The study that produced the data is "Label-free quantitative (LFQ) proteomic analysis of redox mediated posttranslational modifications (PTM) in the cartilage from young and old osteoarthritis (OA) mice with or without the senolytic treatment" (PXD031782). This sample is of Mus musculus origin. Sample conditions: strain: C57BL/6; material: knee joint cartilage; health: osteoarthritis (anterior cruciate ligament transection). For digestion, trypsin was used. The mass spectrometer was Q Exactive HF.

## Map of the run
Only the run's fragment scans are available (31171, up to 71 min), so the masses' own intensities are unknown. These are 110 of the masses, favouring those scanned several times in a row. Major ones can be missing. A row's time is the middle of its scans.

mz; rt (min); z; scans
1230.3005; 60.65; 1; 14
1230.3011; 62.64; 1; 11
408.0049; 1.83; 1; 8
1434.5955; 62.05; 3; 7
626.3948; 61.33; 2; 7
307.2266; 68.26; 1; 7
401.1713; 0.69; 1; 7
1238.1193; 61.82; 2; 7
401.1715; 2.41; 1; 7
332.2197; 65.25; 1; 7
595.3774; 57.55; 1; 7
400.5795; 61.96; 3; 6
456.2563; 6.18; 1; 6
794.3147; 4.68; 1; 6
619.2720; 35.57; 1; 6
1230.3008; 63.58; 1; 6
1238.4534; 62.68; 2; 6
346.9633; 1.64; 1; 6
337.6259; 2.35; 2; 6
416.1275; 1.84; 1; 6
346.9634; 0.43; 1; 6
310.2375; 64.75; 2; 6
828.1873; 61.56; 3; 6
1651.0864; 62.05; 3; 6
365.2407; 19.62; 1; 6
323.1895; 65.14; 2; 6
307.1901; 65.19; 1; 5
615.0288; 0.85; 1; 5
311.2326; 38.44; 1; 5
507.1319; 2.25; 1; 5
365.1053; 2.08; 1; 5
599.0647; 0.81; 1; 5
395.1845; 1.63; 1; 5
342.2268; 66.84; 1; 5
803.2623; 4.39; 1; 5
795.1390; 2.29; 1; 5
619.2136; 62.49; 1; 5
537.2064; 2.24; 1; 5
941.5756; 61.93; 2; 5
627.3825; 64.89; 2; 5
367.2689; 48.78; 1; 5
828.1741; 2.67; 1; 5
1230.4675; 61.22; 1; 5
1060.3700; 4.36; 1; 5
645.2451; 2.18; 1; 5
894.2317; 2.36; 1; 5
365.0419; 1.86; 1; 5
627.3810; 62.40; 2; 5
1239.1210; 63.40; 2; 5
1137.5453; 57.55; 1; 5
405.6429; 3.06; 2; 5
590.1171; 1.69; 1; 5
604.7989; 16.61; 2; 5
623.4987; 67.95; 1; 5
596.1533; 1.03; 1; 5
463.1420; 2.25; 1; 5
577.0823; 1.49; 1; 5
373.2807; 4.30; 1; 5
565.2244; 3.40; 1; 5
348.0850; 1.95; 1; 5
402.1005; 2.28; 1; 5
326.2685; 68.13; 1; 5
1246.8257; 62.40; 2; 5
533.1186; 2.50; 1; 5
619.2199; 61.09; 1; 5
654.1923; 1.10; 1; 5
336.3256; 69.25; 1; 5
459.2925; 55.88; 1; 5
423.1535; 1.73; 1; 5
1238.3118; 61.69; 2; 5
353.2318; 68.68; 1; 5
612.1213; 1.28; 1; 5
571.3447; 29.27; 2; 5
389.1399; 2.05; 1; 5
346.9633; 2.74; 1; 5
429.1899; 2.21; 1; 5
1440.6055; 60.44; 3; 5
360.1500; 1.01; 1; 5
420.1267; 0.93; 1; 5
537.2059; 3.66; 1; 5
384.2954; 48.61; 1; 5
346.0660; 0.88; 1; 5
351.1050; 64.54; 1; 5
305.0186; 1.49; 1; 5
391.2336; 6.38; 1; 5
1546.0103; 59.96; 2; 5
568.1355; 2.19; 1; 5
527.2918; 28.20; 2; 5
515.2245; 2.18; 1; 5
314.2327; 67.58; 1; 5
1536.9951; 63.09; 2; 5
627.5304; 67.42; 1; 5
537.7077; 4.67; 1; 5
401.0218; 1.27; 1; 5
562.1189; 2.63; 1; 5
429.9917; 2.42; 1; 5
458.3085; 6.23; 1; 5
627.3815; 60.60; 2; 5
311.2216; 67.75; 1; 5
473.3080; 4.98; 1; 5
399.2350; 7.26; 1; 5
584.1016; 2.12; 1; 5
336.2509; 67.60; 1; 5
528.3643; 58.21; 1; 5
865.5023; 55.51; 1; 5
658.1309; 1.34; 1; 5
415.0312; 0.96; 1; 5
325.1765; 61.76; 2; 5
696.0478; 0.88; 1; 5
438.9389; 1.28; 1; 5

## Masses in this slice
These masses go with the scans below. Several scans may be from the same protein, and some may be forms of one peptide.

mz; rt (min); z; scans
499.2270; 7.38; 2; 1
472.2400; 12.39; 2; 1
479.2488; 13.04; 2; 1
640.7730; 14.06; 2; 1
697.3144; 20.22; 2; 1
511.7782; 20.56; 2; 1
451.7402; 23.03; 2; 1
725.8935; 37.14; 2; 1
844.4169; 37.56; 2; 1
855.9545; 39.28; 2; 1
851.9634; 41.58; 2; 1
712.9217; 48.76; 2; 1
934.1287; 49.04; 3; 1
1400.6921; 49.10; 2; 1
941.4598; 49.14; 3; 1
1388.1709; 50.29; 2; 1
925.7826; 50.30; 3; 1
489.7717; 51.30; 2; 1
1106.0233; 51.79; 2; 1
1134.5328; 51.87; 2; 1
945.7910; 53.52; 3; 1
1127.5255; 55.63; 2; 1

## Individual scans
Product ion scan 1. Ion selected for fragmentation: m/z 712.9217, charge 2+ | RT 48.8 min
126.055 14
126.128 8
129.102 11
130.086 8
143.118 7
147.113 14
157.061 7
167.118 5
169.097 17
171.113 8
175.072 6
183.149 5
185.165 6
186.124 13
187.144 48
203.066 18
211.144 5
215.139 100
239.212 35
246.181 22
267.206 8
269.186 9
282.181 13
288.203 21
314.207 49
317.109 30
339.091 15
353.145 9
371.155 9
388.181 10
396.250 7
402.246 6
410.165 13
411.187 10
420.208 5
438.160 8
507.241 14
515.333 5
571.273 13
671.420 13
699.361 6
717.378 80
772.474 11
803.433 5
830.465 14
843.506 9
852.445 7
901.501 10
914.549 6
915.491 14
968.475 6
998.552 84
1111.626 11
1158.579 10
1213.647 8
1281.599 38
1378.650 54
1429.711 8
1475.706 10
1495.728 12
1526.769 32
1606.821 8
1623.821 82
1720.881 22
Fragment annotation: 215.139 b2; 998.552 y10; 717.378 y7; 314.207 b3; 187.144 a2; 830.465 y8; 147.113 y1; 507.241 y5; 571.273 int(PLSSAD); 282.181 int(LPA); 129.102 y1-H2O; 1111.626 y11; 901.501 y9; 130.086 y1-NH3; 699.361 y7-H2O; 420.208 y4
Peptide candidates:
- TLVLPALPLSSADK (0.99)
From: CD109 antigen (Cd109, Q8R422)

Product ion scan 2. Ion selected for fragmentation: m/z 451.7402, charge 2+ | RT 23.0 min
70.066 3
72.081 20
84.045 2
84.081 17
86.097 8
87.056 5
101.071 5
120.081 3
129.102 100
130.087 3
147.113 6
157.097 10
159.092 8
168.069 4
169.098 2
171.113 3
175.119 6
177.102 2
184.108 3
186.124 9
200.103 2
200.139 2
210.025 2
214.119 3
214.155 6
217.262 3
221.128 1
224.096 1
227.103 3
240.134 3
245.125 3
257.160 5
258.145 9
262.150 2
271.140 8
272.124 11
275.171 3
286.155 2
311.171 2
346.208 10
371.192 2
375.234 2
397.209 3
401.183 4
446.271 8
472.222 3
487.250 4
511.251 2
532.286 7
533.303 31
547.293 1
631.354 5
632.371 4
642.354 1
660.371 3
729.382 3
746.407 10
Fragment annotation: 129.102 a1; 72.081 immonium V; 84.081 immonium K-NH3; 272.124 b2; 346.208 y3; 157.097 b1; 258.145 y2-NH3; 159.092 immonium W; 532.286 y4; 147.113 y1; 101.071 immonium Q; 257.160 y2-H2O; 631.354 y5; 401.183 int(DVW); 130.087 y1-NH3; 275.171 y2; 472.222 int(DVWA); 286.155 int(VW); 371.192 b3; 200.103 int(AQ); 84.045 immonium Q-NH3
Peptide candidates:
- [Carbamidomethyl]-VDVWAQK (0.90)
From: Tenascin-N (Tnn, Q80Z71)

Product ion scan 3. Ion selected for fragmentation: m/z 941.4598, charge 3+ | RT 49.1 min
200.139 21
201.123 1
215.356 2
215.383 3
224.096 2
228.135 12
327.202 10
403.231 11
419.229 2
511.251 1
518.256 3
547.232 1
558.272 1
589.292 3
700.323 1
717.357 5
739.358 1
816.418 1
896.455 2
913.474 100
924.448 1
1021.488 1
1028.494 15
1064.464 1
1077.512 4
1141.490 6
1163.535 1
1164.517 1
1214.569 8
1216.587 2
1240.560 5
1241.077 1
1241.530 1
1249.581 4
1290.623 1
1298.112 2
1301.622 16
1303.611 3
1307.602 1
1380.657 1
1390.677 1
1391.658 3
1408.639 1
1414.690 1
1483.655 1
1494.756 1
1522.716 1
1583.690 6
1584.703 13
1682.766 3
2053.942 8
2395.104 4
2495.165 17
Fragment annotation: 913.474 y8; 200.139 a2; 1301.622 y11; 1028.494 y9; 228.135 b2; 403.231 y3; 327.202 b3; 1214.569 y10; 2053.942 y18; 717.357 y6; 2395.104 y21; 589.292 y5; 518.256 y4; 1298.112 y23(2+); 896.455 y8-NH3; 511.251 int(PVQAD); 816.418 y7; 1414.690 y12; 201.123 int(VT); 700.323 y6-NH3; 1307.602 b12; 1021.488 b9
Peptide candidates:
- NLVTNQVTENTATISWDPVQADIDR and a sodium ion in place of a proton (+21.982 Da), position not fixed by the fragments (0.90)
From: Tenascin-N (Tnn, Q80Z71)

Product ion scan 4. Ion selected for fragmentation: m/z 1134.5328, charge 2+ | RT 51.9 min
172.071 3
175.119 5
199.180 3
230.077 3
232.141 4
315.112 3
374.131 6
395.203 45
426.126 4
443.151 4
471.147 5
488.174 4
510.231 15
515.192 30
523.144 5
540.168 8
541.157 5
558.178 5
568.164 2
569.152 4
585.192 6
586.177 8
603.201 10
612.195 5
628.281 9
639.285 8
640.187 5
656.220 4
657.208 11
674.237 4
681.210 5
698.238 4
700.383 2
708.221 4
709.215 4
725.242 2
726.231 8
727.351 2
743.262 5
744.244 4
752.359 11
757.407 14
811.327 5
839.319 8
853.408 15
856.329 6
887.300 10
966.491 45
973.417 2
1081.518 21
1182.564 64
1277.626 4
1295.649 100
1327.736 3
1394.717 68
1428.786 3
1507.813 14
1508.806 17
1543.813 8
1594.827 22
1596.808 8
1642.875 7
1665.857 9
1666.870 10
Fragment annotation: 1295.649 y11; 1394.717 y12; 1182.564 y10; 395.203 y3; 966.491 y8; 1594.827 y14; 1081.518 y9; 1508.806 y13+i; 510.231 y4; 853.408 y7; 1507.813 y13; 657.208 b7-NH3; 752.359 y6; 1666.870 y15+i; 603.201 b6; 1665.857 y15; 586.177 b6-NH3; 374.131 b4; 585.192 b6-H2O; 471.147 b5-NH3; 175.119 y1; 743.262 b8-H2O; 674.237 b7; 232.141 y2; 488.174 b5; 744.244 b8-NH3; 230.077 int(DN); 172.071 b2; 973.417 b10
Peptide candidates:
- [Carbamidomethyl]-GGSDNDASLVITDLTLEDYGR (0.20)
- GGSD[Carbamidomethyl]NDASLVITDLTLEDYGR (0.10)
- other (0.70)
The site of the modification is ambiguous.
From: Hyaluronan and proteoglycan link protein 1 (Hapln1, Q9QUP5), if the peptide is right

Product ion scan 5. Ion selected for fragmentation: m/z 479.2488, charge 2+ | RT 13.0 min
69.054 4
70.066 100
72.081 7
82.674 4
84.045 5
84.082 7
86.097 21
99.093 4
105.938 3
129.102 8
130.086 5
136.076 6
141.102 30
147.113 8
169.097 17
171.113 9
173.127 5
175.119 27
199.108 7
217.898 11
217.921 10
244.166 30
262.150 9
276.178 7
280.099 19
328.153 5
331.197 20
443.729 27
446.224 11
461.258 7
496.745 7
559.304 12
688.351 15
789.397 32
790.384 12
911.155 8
Fragment annotation: 70.066 immonium P; 789.397 y7; 244.166 y2; 141.102 a2; 443.729 y8(2+); 86.097 immonium L/I; 331.197 y3; 169.097 b2; 688.351 y6; 559.304 y5; 446.224 y4; 171.113 int(PT-CO); 129.102 y1-H2O; 147.113 y1; 84.082 immonium K-NH3; 199.108 int(PT); 130.086 y1-NH3; 84.045 immonium E-H2O
Peptide candidates:
- APTEIDSPK (0.99)
From: Tenascin-N (Tnn, Q80Z71)

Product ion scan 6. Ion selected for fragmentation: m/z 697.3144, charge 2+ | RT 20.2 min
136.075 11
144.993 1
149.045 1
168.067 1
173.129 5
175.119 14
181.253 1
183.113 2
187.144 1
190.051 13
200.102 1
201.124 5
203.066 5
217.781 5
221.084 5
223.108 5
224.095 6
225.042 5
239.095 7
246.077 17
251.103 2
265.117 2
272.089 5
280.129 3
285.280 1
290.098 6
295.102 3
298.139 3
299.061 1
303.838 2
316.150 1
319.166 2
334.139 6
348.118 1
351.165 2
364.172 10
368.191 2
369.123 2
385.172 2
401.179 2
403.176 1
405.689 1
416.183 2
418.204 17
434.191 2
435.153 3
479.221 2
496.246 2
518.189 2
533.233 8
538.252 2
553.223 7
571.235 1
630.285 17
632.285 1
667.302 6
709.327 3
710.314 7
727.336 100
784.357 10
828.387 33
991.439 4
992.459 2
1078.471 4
Fragment annotation: 727.336 y6; 828.387 y7; 630.285 y5; 418.204 y3; 175.119 y1; 136.075 immonium Y; 364.172 y6(2+); 533.233 y4; 710.314 y6-NH3; 553.223 int(PPDQD); 290.098 int(SDS); 201.124 b2; 173.129 a2; 223.108 int(SY-CO); 203.066 int(SD); 272.089 int(SDS-H2O); 1078.471 y9; 991.439 y8; 709.327 y6-H2O; 298.139 b3-H2O; 251.103 int(SY); 183.113 b2-H2O; 265.117 int(YT); 385.172 b4-H2O; 401.179 y3-NH3; 316.150 b3; 405.689 y7-H2O(2+)
Peptide candidates:
- LSDSYTPPDQDR (0.99)
From: Hyaluronan and proteoglycan link protein 1 (Hapln1, Q9QUP5)

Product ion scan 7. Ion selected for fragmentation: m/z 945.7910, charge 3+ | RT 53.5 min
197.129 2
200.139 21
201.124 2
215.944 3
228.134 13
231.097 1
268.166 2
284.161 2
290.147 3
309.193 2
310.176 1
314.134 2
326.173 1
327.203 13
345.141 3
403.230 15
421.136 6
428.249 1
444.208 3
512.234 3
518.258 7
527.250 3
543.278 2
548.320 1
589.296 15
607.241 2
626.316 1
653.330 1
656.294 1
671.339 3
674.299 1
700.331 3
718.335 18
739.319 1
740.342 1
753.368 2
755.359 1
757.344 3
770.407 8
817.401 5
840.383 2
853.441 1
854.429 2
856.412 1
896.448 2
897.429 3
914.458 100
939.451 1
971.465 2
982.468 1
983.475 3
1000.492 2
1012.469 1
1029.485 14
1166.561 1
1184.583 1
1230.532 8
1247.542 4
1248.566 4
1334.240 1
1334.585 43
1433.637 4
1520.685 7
Fragment annotation: 914.458 y8; 1334.585 y11; 200.139 a2; 718.335 y6; 403.230 y3; 589.296 y5; 1029.485 y9; 228.134 b2; 327.203 b3; 1230.532 y10-NH3; 770.407 b7; 1520.685 y13; 518.258 y4; 421.136 int(SW[Dioxidation]D); 817.401 y7; 1433.637 y12; 1247.542 y10; 444.208 int(VTDQ); 290.147 y2; 345.141 int(TDQ); 671.339 b6; 983.475 b9-NH3; 700.331 y6-H2O; 897.429 y8-NH3; 512.234 int(PVEAD); 854.429 b8-NH3; 896.448 y8-H2O; 753.368 b7-NH3; 543.278 b5; 309.193 b3-H2O; 1000.492 b9; 201.124 int(VT); 197.129 int(PV); 310.176 b3-NH3; 326.173 int(PVE); 1184.583 b11-H2O; 853.441 b8-H2O; 1012.469 y9-NH3; 653.330 b6-H2O; 428.249 b4; 231.097 int(TE)
Peptide candidates:
- NLVTDQVTETTLSVSW[Dioxidation]DPVEADIDR (0.90)
From: Tenascin-N (Tnn, Q80Z71)

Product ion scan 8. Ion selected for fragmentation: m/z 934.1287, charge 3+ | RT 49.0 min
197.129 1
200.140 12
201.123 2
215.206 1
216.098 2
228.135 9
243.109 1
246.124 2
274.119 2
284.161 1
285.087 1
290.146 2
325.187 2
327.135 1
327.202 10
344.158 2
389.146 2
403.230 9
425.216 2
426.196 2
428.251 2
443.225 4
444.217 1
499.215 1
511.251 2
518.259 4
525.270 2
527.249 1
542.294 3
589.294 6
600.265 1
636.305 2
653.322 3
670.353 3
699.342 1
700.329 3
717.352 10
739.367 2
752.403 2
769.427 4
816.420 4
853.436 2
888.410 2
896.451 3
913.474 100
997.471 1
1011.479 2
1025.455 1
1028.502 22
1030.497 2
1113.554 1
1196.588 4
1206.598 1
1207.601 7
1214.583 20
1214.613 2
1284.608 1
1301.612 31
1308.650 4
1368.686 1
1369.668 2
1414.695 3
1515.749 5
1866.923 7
Compared with scan 3, the neutral mass is about 21.99 Da lighter. Recurring here: that scan's y5, y6, y7, y8, y9, y10, y11 and y12.
Fragment annotation: 913.474 y8; 1301.612 y11; 1028.502 y9; 1214.583 y10; 200.140 a2; 327.202 b3; 717.352 y6; 228.135 b2; 403.230 y3; 589.294 y5; 1515.749 y13; 816.420 y7; 769.427 b7; 518.259 y4; 443.225 int(VTNQ); 1196.588 b11-H2O; 670.353 b6; 896.451 y8-NH3; 653.322 b6-NH3; 1414.695 y12; 700.329 y6-NH3; 542.294 b5; 511.251 int(PVQAD); 325.187 int(PVQ); 290.146 y2; 1011.479 y9-NH3; 389.146 int(SWD); 246.124 int(SW-CO); 201.123 int(VT); 853.436 b8-NH3; 344.158 int(TNQ); 274.119 int(SW); 428.251 b4; 1214.613 b11; 216.098 int(TN); 1369.668 b13-NH3; 525.270 b5-NH3; 699.342 y6-H2O; 243.109 int(NQ); 1113.554 b10; 1368.686 b13-H2O; 197.129 int(PV)
Peptide candidates:
- NLVTNQVTENTATISWDPVQADIDR (0.99)
From: Tenascin-N (Tnn, Q80Z71)

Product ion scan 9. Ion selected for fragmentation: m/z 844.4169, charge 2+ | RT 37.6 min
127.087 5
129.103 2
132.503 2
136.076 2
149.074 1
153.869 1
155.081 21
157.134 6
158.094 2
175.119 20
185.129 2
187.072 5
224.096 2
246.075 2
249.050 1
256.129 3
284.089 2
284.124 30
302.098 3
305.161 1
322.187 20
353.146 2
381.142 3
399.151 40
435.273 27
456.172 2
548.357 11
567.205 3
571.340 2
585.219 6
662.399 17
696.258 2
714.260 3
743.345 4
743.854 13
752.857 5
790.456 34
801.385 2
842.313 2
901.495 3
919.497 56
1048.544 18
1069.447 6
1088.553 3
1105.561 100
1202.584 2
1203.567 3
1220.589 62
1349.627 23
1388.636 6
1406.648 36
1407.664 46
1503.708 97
Fragment annotation: 1105.561 y9; 1503.708 y13; 1220.589 y10; 919.497 y7; 399.151 int(PGED); 1406.648 y12; 790.456 y6; 284.124 int(PGE); 435.273 y3; 1349.627 y11; 155.081 int(PG); 175.119 y1; 322.187 y2; 1048.544 y8; 662.399 y5; 743.854 y13-NH3(2+); 548.357 y4; 157.134 a2; 585.219 int(PGEDGE); 1388.636 y12-H2O; 127.087 int(PG-CO); 187.072 int(GE); 743.345 y13-H2O(2+); 1088.553 y9-NH3; 1203.567 y10-NH3; 302.098 int(GED); 901.495 y7-H2O; 1202.584 y10-H2O; 284.089 int(GED-H2O); 185.129 b2; 158.094 y1-NH3; 456.172 int(PGEDG); 305.161 y2-NH3
Peptide candidates:
- LAPGEDGEEQNIIFR (0.99)
From: Tenascin-N (Tnn, Q80Z71)

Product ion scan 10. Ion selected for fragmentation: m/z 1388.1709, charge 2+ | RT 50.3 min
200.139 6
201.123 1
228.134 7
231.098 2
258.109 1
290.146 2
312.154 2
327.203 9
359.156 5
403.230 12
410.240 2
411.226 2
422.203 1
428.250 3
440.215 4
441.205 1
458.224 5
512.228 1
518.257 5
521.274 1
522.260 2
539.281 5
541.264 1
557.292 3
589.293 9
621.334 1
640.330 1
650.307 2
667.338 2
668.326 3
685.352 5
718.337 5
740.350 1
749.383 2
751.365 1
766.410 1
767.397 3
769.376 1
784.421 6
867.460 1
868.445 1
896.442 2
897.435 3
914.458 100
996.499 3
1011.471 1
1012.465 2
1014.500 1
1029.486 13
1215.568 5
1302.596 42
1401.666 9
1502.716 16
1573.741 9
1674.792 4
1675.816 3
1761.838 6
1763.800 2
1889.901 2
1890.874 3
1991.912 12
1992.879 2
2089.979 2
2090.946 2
Fragment annotation: 914.458 y8; 1302.596 y11; 1502.716 y13; 1029.486 y9; 1991.912 y18; 403.230 y3; 1573.741 y14; 589.293 y5; 327.203 b3; 1401.666 y12; 228.134 b2; 1761.838 y16; 784.421 b7; 200.139 a2; 458.224 int(VTEQ); 718.337 y6; 518.257 y4; 539.281 b5-H2O; 359.156 int(TEQ); 685.352 b6; 1215.568 y10; 1674.792 y15; 767.397 b7-NH3; 428.250 b4; 897.435 y8-NH3; 1890.874 y17; 996.499 b9-H2O; 557.292 b5; 668.326 b6-NH3; 410.240 b4-H2O; 231.098 int(TE); 290.146 y2; 896.442 y8-H2O; 667.338 b6-H2O; 312.154 int(DPV); 1012.465 y9-NH3; 411.226 b4-NH3; 766.410 b7-H2O; 201.123 int(VT); 868.445 b8-NH3; 867.460 b8-H2O; 1011.471 y9-H2O; 258.109 int(EQ)
Peptide candidates:
- NLVTEQVTESTATVSWDPVEADIDR (0.99)
From: Tenascin-N (Tnn, Q80Z71)

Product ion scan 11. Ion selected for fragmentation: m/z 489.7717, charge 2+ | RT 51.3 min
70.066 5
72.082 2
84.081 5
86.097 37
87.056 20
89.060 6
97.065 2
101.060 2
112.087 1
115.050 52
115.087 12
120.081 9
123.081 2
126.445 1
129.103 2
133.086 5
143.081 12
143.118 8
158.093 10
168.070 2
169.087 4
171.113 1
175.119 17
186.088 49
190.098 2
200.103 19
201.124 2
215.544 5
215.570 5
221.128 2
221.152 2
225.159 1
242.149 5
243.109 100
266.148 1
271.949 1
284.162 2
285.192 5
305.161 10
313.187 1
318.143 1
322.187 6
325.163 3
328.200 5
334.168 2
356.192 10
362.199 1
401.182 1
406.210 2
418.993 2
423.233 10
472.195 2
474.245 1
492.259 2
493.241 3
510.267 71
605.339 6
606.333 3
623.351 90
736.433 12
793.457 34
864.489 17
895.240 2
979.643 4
Fragment annotation: 243.109 b3; 623.351 y5; 510.267 y4; 115.050 b1; 186.088 b2; 86.097 immonium L/I; 793.457 y7; 87.056 a1; 175.119 y1; 864.489 y8; 736.433 y6; 356.192 b4; 305.161 y2-NH3; 158.093 a2; 423.233 y3; 120.081 immonium F; 143.118 int(GL-CO); 605.339 y5-H2O; 322.187 y2; 242.149 int(AGL); 328.200 a4; 493.241 y4-NH3; 492.259 y4-H2O; 406.210 y3-NH3; 201.124 int(LS); 112.087 immonium R-NH3; 171.113 int(GL)
Peptide candidates:
- [Carbamyl]-AAGLLSTFR (0.90)
From: Collagen alpha-1(XV) chain (Col15a1, O35206)

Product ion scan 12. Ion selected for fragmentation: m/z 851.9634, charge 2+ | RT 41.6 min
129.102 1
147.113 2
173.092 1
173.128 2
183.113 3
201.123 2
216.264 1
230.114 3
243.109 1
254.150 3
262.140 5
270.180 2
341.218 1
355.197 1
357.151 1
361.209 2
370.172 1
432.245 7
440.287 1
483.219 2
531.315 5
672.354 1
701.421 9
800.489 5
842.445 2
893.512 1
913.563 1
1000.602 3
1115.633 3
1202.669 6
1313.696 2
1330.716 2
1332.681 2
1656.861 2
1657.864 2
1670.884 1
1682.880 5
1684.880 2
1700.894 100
Fragment annotation: 701.421 y7; 432.245 y4; 1202.669 y12; 800.489 y8; 531.315 y5; 262.140 y2; 254.150 b3-H2O; 1115.633 y11; 1000.602 y10; 183.113 b2-H2O; 361.209 y3; 201.123 b2; 173.128 a2; 1330.716 y13; 1313.696 y13-NH3; 147.113 y1; 270.180 int(LVG); 355.197 b4-H2O; 341.218 int(GIVA); 129.102 y1-H2O; 913.563 y9
Peptide candidates:
- ISATQSDSLVGIVAVDK (0.99)
From: CD109 antigen (Cd109, Q8R422)

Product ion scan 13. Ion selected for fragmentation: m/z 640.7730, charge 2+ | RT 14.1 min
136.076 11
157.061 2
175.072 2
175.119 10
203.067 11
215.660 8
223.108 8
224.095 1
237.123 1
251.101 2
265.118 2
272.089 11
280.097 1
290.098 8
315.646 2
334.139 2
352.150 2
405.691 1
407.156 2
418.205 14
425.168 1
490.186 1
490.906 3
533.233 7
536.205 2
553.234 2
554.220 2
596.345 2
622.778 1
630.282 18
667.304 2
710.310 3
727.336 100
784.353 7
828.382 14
Relative to scan 6, the neutral mass is about 113.08 Da lighter. The peaks in common include scan 6's y1, y3, y4, y5, y6 and y7. Shifted by that mass: that scan's b3 to 203.067 (b2 here).
Fragment annotation: 727.336 y6; 630.282 y5; 828.382 y7; 418.205 y3; 136.076 immonium Y; 272.089 b3-H2O; 203.067 b2; 175.119 y1; 223.108 int(SY-CO); 290.098 b3; 533.233 y4; 710.310 y6-NH3; 265.118 int(YT); 315.646 y5(2+); 334.139 int(SYT-H2O); 536.205 b5-H2O; 251.101 int(SY); 175.072 a2; 352.150 int(SYT); 237.123 int(YT-CO); 405.691 y7-H2O(2+)
Peptide candidates:
- SDSYTPPDQDR (0.99)
From: Hyaluronan and proteoglycan link protein 1 (Hapln1, Q9QUP5)

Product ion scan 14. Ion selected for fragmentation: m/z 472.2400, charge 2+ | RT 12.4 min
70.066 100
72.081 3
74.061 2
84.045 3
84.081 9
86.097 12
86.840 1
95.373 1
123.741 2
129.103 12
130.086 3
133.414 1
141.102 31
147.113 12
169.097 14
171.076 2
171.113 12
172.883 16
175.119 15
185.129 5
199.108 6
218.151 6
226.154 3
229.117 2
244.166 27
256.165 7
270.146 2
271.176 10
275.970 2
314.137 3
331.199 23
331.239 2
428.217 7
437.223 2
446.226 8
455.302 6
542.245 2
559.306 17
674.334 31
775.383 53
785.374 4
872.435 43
Fragment annotation: 70.066 immonium P; 775.383 y7; 872.435 y8; 141.102 a2; 674.334 y6; 244.166 y2; 331.199 y3; 559.306 y5; 169.097 b2; 129.103 y1-H2O; 86.097 immonium L/I; 171.113 int(PT-CO); 147.113 y1; 84.081 immonium K-NH3; 446.226 y4; 428.217 y4-H2O; 199.108 int(PT); 226.154 y2-H2O; 130.086 y1-NH3; 314.137 int(PTD); 74.061 immonium T; 542.245 int(PTDID); 229.117 int(DI); 270.146 b3
Peptide candidates:
- APTDIDSPK (0.99)
From: Tenascin-N (Tnn, Q80Z71)

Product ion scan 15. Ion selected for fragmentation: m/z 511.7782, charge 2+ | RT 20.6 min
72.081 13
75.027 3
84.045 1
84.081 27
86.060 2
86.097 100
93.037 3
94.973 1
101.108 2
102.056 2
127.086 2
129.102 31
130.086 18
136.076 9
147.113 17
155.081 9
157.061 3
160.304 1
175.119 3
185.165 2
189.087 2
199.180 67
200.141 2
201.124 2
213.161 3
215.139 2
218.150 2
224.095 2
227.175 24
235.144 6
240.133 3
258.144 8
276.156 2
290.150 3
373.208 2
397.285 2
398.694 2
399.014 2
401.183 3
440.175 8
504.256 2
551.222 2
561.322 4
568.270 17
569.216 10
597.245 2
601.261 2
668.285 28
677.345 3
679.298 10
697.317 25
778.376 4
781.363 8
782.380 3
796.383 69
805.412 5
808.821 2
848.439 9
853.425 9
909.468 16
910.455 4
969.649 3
Fragment annotation: 86.097 immonium L/I; 796.383 y7; 199.180 a2; 129.102 y1-H2O; 84.081 immonium K-NH3; 697.317 y6; 227.175 b2; 130.086 y1-NH3; 568.270 y5; 147.113 y1; 909.468 y8; 72.081 immonium V; 679.298 y6-H2O; 805.412 b7; 778.376 y7-H2O; 213.161 int(LV); 677.345 b6; 185.165 int(LV-CO); 398.694 y7(2+); 201.124 y2-NH3; 102.056 immonium E; 218.150 y2; 101.108 immonium K; 200.141 y2-H2O; 84.045 immonium E-H2O
Peptide candidates:
- LLVEAEQAK + a sodium ion in place of a proton (+21.982 Da) (site open) (0.90)
From: Hyaluronan and proteoglycan link protein 1 (Hapln1, Q9QUP5)

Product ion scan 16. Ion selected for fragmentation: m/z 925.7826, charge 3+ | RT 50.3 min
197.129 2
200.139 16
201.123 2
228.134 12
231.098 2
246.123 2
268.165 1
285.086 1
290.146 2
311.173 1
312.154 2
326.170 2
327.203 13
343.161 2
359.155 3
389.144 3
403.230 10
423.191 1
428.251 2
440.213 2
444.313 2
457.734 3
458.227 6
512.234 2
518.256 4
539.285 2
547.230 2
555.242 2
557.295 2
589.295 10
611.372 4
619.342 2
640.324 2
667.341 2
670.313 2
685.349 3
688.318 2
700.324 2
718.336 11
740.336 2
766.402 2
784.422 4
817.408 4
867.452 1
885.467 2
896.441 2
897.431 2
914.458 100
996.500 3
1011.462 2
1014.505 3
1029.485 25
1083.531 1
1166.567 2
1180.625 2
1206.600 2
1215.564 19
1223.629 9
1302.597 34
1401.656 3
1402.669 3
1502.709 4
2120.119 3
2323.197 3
Same neutral mass as scan 10, at another charge and at about the same time. Recurring here: that scan's y5, y6, y8, y9, y10, y11, y12 and y13.
Fragment annotation: 914.458 y8; 1302.597 y11; 1029.485 y9; 1215.564 y10; 200.139 a2; 327.203 b3; 228.134 b2; 718.336 y6; 403.230 y3; 589.295 y5; 458.227 int(VTEQ); 1502.709 y13; 784.422 b7; 817.408 y7; 518.256 y4; 457.734 y8(2+); 685.349 b6; 359.155 int(TEQ); 1402.669 y12+i; 996.500 b9-H2O; 1401.656 y12; 389.144 int(SWD); 1014.505 b9; 512.234 int(PVEAD); 231.098 int(TE); 428.251 b4; 201.123 int(VT); 557.295 b5; 539.285 b5-H2O; 766.402 b7-H2O; 312.154 int(DPV); 896.441 y8-H2O; 897.431 y8-NH3; 197.129 int(PV); 885.467 b8; 290.146 y2; 700.324 y6-H2O; 667.341 b6-H2O; 326.170 int(PVE); 1083.531 b10-H2O; 867.452 b8-H2O
Peptide candidates:
- NLVTEQVTESTATVSWDPVEADIDR (0.99)
From: Tenascin-N (Tnn, Q80Z71)

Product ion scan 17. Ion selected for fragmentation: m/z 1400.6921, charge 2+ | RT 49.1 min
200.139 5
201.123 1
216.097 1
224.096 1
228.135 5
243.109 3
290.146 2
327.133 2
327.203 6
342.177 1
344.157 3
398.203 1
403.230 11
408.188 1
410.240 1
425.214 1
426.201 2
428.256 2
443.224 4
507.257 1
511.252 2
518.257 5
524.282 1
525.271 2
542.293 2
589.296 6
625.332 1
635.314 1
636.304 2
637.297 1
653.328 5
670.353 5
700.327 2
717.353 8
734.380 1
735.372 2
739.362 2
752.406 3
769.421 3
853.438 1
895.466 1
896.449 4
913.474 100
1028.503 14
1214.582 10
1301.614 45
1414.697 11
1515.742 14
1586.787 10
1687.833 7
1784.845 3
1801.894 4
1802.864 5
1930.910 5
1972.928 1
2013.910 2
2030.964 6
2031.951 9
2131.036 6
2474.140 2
Same neutral mass as scan 8, at another charge and at about the same time. Recurring here: scan 8's y4, y5, y6, y8, y9, y11, y12 and y13.
Fragment annotation: 913.474 y8; 1301.614 y11; 1028.503 y9; 1515.742 y13; 403.230 y3; 1414.697 y12; 2031.951 y18; 717.353 y6; 1687.833 y15; 327.203 b3; 2131.036 y19; 589.296 y5; 518.257 y4; 228.135 b2; 670.353 b6; 1930.910 y17; 653.328 b6-NH3; 200.139 a2; 443.224 int(VTNQ); 896.449 y8-NH3; 344.157 int(TNQ); 1784.845 y16-NH3; 769.421 b7; 243.109 int(NQ); 290.146 y2; 542.293 b5; 511.252 int(PVQAD); 525.271 b5-NH3; 700.327 y6-NH3; 216.097 int(TN); 853.438 b8-NH3; 895.466 y8-H2O; 342.177 int(NQV); 524.282 b5-H2O; 410.240 b4-H2O; 201.123 int(VT)
Peptide candidates:
- NLVTNQVTENTATISWDPVQADIDR (0.99)
From: Tenascin-N (Tnn, Q80Z71)

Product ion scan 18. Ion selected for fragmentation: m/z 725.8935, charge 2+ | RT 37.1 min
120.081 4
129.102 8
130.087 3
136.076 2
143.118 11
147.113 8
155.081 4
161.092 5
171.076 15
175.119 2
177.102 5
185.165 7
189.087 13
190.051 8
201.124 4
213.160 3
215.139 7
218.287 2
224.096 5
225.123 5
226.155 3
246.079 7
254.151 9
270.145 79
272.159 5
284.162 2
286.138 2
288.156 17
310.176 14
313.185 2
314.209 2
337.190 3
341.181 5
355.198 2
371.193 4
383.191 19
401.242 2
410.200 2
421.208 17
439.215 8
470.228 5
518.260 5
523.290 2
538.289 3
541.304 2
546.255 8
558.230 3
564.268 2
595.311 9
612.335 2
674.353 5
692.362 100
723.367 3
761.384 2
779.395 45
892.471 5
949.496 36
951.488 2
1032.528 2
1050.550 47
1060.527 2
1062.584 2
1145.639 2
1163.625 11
Fragment annotation: 692.362 y6; 270.145 b3-H2O; 1050.550 y10; 779.395 y7; 949.496 y9; 383.191 int(PGVE); 421.208 y3-H2O; 288.156 b3; 171.076 b2-H2O; 310.176 y2; 189.087 b2; 1163.625 y11; 254.151 int(PGV); 595.311 y5; 546.255 int(PGVEY); 439.215 y3; 129.102 y1-H2O; 147.113 y1; 185.165 int(VL-CO); 215.139 int(LT); 892.471 y8; 674.353 y6-H2O; 341.181 int(SPGV); 272.159 int(LTG); 161.092 a2; 155.081 int(PG); 201.124 int(TV); 213.160 int(VL); 130.087 y1-NH3; 538.289 y4; 761.384 y7-H2O; 314.209 int(TVL); 1032.528 y10-H2O; 1145.639 y11-H2O; 541.304 b6-H2O; 355.198 int(GLSP); 286.138 int(GVE); 136.076 immonium Y; 401.242 b4
Peptide candidates:
- STVLTGLSPGVEYK (0.99)
From: Tenascin-N (Tnn, Q80Z71)

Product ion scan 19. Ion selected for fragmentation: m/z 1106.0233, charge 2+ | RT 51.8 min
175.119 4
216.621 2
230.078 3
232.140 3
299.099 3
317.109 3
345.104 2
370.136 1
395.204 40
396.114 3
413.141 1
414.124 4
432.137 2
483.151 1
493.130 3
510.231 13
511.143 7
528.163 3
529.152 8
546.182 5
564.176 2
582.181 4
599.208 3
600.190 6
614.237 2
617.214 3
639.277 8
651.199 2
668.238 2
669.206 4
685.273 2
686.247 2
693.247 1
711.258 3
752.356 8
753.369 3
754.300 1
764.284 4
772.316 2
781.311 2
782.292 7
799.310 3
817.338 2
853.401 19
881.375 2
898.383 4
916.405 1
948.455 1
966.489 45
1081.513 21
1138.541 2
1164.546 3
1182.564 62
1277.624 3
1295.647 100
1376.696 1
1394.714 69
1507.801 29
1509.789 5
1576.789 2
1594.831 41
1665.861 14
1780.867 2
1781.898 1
Fragment annotation: 1295.647 y11; 1394.714 y12; 1182.564 y10; 966.489 y8; 1594.831 y14; 395.204 y3; 1507.801 y13; 1081.513 y9; 853.401 y7; 1665.861 y15; 510.231 y4; 529.152 b6-NH3; 639.277 y5; 752.356 y6; 600.190 b7-NH3; 546.182 b6; 414.124 b5-NH3; 898.383 b10-H2O; 175.119 y1; 232.140 y2; 1164.546 y10-H2O; 317.109 b4; 1277.624 y11-H2O; 528.163 b6-H2O; 230.078 int(DN); 599.208 b7-H2O; 299.099 b4-H2O; 617.214 b7; 432.137 int(SDND); 817.338 b9; 686.247 b8-H2O; 345.104 int(DND); 413.141 b5-H2O; 1376.696 y12-H2O; 916.405 b10
Peptide candidates:
- GGSDNDASLVITDLTLEDYGR (0.99)
From: Hyaluronan and proteoglycan link protein 1 (Hapln1, Q9QUP5)

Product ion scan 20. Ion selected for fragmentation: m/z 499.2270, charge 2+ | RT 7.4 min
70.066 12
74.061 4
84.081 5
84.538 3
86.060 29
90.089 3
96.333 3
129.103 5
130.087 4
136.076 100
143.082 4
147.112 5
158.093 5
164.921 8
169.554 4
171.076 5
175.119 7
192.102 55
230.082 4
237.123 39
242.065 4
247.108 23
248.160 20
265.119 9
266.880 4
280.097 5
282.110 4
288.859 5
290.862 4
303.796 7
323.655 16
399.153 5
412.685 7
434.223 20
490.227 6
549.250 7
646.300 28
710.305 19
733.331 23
Fragment annotation: 136.076 immonium Y; 237.123 a2; 646.300 y6; 733.331 y7; 247.108 b2-H2O; 434.223 y4; 248.160 y2; 323.655 y6(2+); 70.066 immonium P; 265.119 b2; 549.250 y5; 129.103 y1-H2O; 147.112 y1; 84.081 immonium K-NH3; 74.061 immonium T; 130.087 y1-NH3
Peptide candidates:
- YTSPDGETK (0.99)
From: Tenascin-N (Tnn, Q80Z71)

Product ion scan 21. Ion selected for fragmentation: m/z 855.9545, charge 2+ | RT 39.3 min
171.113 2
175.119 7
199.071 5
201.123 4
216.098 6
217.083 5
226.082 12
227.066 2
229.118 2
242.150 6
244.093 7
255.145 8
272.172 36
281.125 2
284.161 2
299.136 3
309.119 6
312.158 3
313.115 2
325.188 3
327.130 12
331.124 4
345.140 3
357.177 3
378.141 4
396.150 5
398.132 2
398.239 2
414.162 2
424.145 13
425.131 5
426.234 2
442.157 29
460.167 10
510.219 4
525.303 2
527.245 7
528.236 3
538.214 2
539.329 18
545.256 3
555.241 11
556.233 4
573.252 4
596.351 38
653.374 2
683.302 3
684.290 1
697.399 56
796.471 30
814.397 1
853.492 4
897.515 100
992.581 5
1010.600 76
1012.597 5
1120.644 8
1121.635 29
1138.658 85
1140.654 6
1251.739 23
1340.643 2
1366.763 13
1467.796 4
Fragment annotation: 897.515 y9; 1138.658 y11; 1010.600 y10; 697.399 y7; 596.351 y6; 272.172 y2; 796.471 y8; 442.157 b4-H2O; 1121.635 y11-NH3; 1251.739 y12; 539.329 y5; 1366.763 y13; 226.082 b2-H2O; 327.130 b3-H2O; 555.241 b5-H2O; 460.167 b4; 255.145 y2-NH3; 1120.644 y11-H2O; 244.093 b2; 175.119 y1; 242.150 int(IQ); 216.098 a2; 992.581 y10-H2O; 217.083 int(TD); 199.071 int(TD-H2O); 201.123 int(TV); 331.124 int(NTD); 573.252 b5; 357.177 int(DIQ); 325.188 int(GPGI); 545.256 a5; 345.140 b3; 683.302 b6-H2O; 171.113 int(GI); 229.118 int(DI); 227.066 b2-NH3; 313.115 int(NTD-H2O); 684.290 b6-NH3; 814.397 b7
Peptide candidates:
- ENTDIQLTVTGPGIPR (0.99)
From: CD109 antigen (Cd109, Q8R422)

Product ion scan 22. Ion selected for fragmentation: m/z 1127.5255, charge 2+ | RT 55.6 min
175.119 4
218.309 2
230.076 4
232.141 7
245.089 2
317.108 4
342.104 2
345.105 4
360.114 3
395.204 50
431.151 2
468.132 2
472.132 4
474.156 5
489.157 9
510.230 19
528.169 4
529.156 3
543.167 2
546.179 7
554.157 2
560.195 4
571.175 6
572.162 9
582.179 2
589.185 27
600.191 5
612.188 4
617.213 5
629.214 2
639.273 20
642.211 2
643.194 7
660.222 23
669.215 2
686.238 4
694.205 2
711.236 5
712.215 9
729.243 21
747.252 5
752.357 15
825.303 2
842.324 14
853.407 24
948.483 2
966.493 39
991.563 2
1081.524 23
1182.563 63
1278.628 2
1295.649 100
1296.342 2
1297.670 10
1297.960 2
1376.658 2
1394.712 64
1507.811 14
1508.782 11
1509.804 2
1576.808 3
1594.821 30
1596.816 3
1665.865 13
Relative to scan 19, the neutral mass is about 43.00 Da heavier. The peaks in common include that scan's y8, y9, y10, y11, y12, y13, y14 and y15. Shifted by that mass: that scan's b4 to 360.114, b6 to 589.185, b7 to 660.222.
Fragment annotation: 1295.649 y11; 1394.712 y12; 1182.563 y10; 395.204 y3; 966.493 y8; 1594.821 y14; 589.185 b6; 853.407 y7; 1081.524 y9; 660.222 b7; 729.243 b8-H2O; 639.273 y5; 510.230 y4; 752.357 y6; 1507.811 y13; 842.324 b9-H2O; 1665.865 y15; 572.162 b6-NH3; 232.141 y2; 643.194 b7-NH3; 571.175 b6-H2O; 747.252 b8; 474.156 b5; 175.119 y1; 345.105 int(DND); 230.076 int(DN); 317.108 int(SDN); 1576.808 y14-H2O; 360.114 b4; 642.211 b7-H2O; 1278.628 y11-NH3; 948.483 y8-H2O; 342.104 b4-H2O; 245.089 b3
Peptide candidates:
- [Carbamyl]-GGSDNDASLVITDLTLEDYGR (0.60)
- other (0.40)
From: Hyaluronan and proteoglycan link protein 1 (Hapln1, Q9QUP5), if the peptide is right

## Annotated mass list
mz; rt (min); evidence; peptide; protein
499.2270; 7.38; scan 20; YTSPDGETK; Tnn
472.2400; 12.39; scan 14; APTDIDSPK; Tnn
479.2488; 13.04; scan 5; APTEIDSPK; Tnn
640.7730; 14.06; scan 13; SDSYTPPDQDR; Hapln1
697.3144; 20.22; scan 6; LSDSYTPPDQDR; Hapln1
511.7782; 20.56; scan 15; LLVEAEQAK and a sodium ion in place of a proton (+21.982 Da), position not fixed by the fragments; Hapln1
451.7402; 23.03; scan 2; [Carbamidomethyl]-VDVWAQK; Tnn
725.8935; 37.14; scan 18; STVLTGLSPGVEYK; Tnn
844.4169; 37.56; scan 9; LAPGEDGEEQNIIFR; Tnn
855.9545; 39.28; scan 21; ENTDIQLTVTGPGIPR; Cd109
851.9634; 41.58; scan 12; ISATQSDSLVGIVAVDK; Cd109
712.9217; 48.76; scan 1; TLVLPALPLSSADK; Cd109
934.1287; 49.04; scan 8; NLVTNQVTENTATISWDPVQADIDR; Tnn
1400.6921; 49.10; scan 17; NLVTNQVTENTATISWDPVQADIDR; Tnn
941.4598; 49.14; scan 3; NLVTNQVTENTATISWDPVQADIDR, carrying a sodium ion in place of a proton (+21.982 Da) at an undetermined site; Tnn
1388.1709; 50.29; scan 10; NLVTEQVTESTATVSWDPVEADIDR; Tnn
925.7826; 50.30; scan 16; NLVTEQVTESTATVSWDPVEADIDR; Tnn
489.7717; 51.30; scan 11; [Carbamyl]-AAGLLSTFR; Col15a1
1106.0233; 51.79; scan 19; GGSDNDASLVITDLTLEDYGR; Hapln1
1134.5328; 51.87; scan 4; [Carbamidomethyl]-GGSDNDASLVITDLTLEDYGR (only a guess); Hapln1, if the peptide is right
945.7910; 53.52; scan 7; NLVTDQVTETTLSVSW[Dioxidation]DPVEADIDR; Tnn
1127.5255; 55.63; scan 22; [Carbamyl]-GGSDNDASLVITDLTLEDYGR (uncertain); Hapln1, if the peptide is right

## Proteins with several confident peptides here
- Scans 1, 12 and 21: 3 peptides of CD109 antigen (Cd109, Q8R422). These scans cover residues 86-99, 580-596 and 1202-1217 of its 1442 residues.
- Scans 2, 3, 5, 7, 8, 9, 10, 14, 16, 17, 18 and 20: 9 peptides of Tenascin-N (Tnn, Q80Z71). These scans cover residues 73-87, 583-596, 615-623, 712-736, 741-749, 773-779, 800-824, 1064-1088 and 1143-1151 of its 1560 residues.
- Scans 6, 13, 15 and 19: 4 peptides of Hyaluronan and proteoglycan link protein 1 (Hapln1, Q9QUP5). These scans cover residues 19-30, 42-50 and 118-138 of its 356 residues. Scans 4 and 22 may belong here too.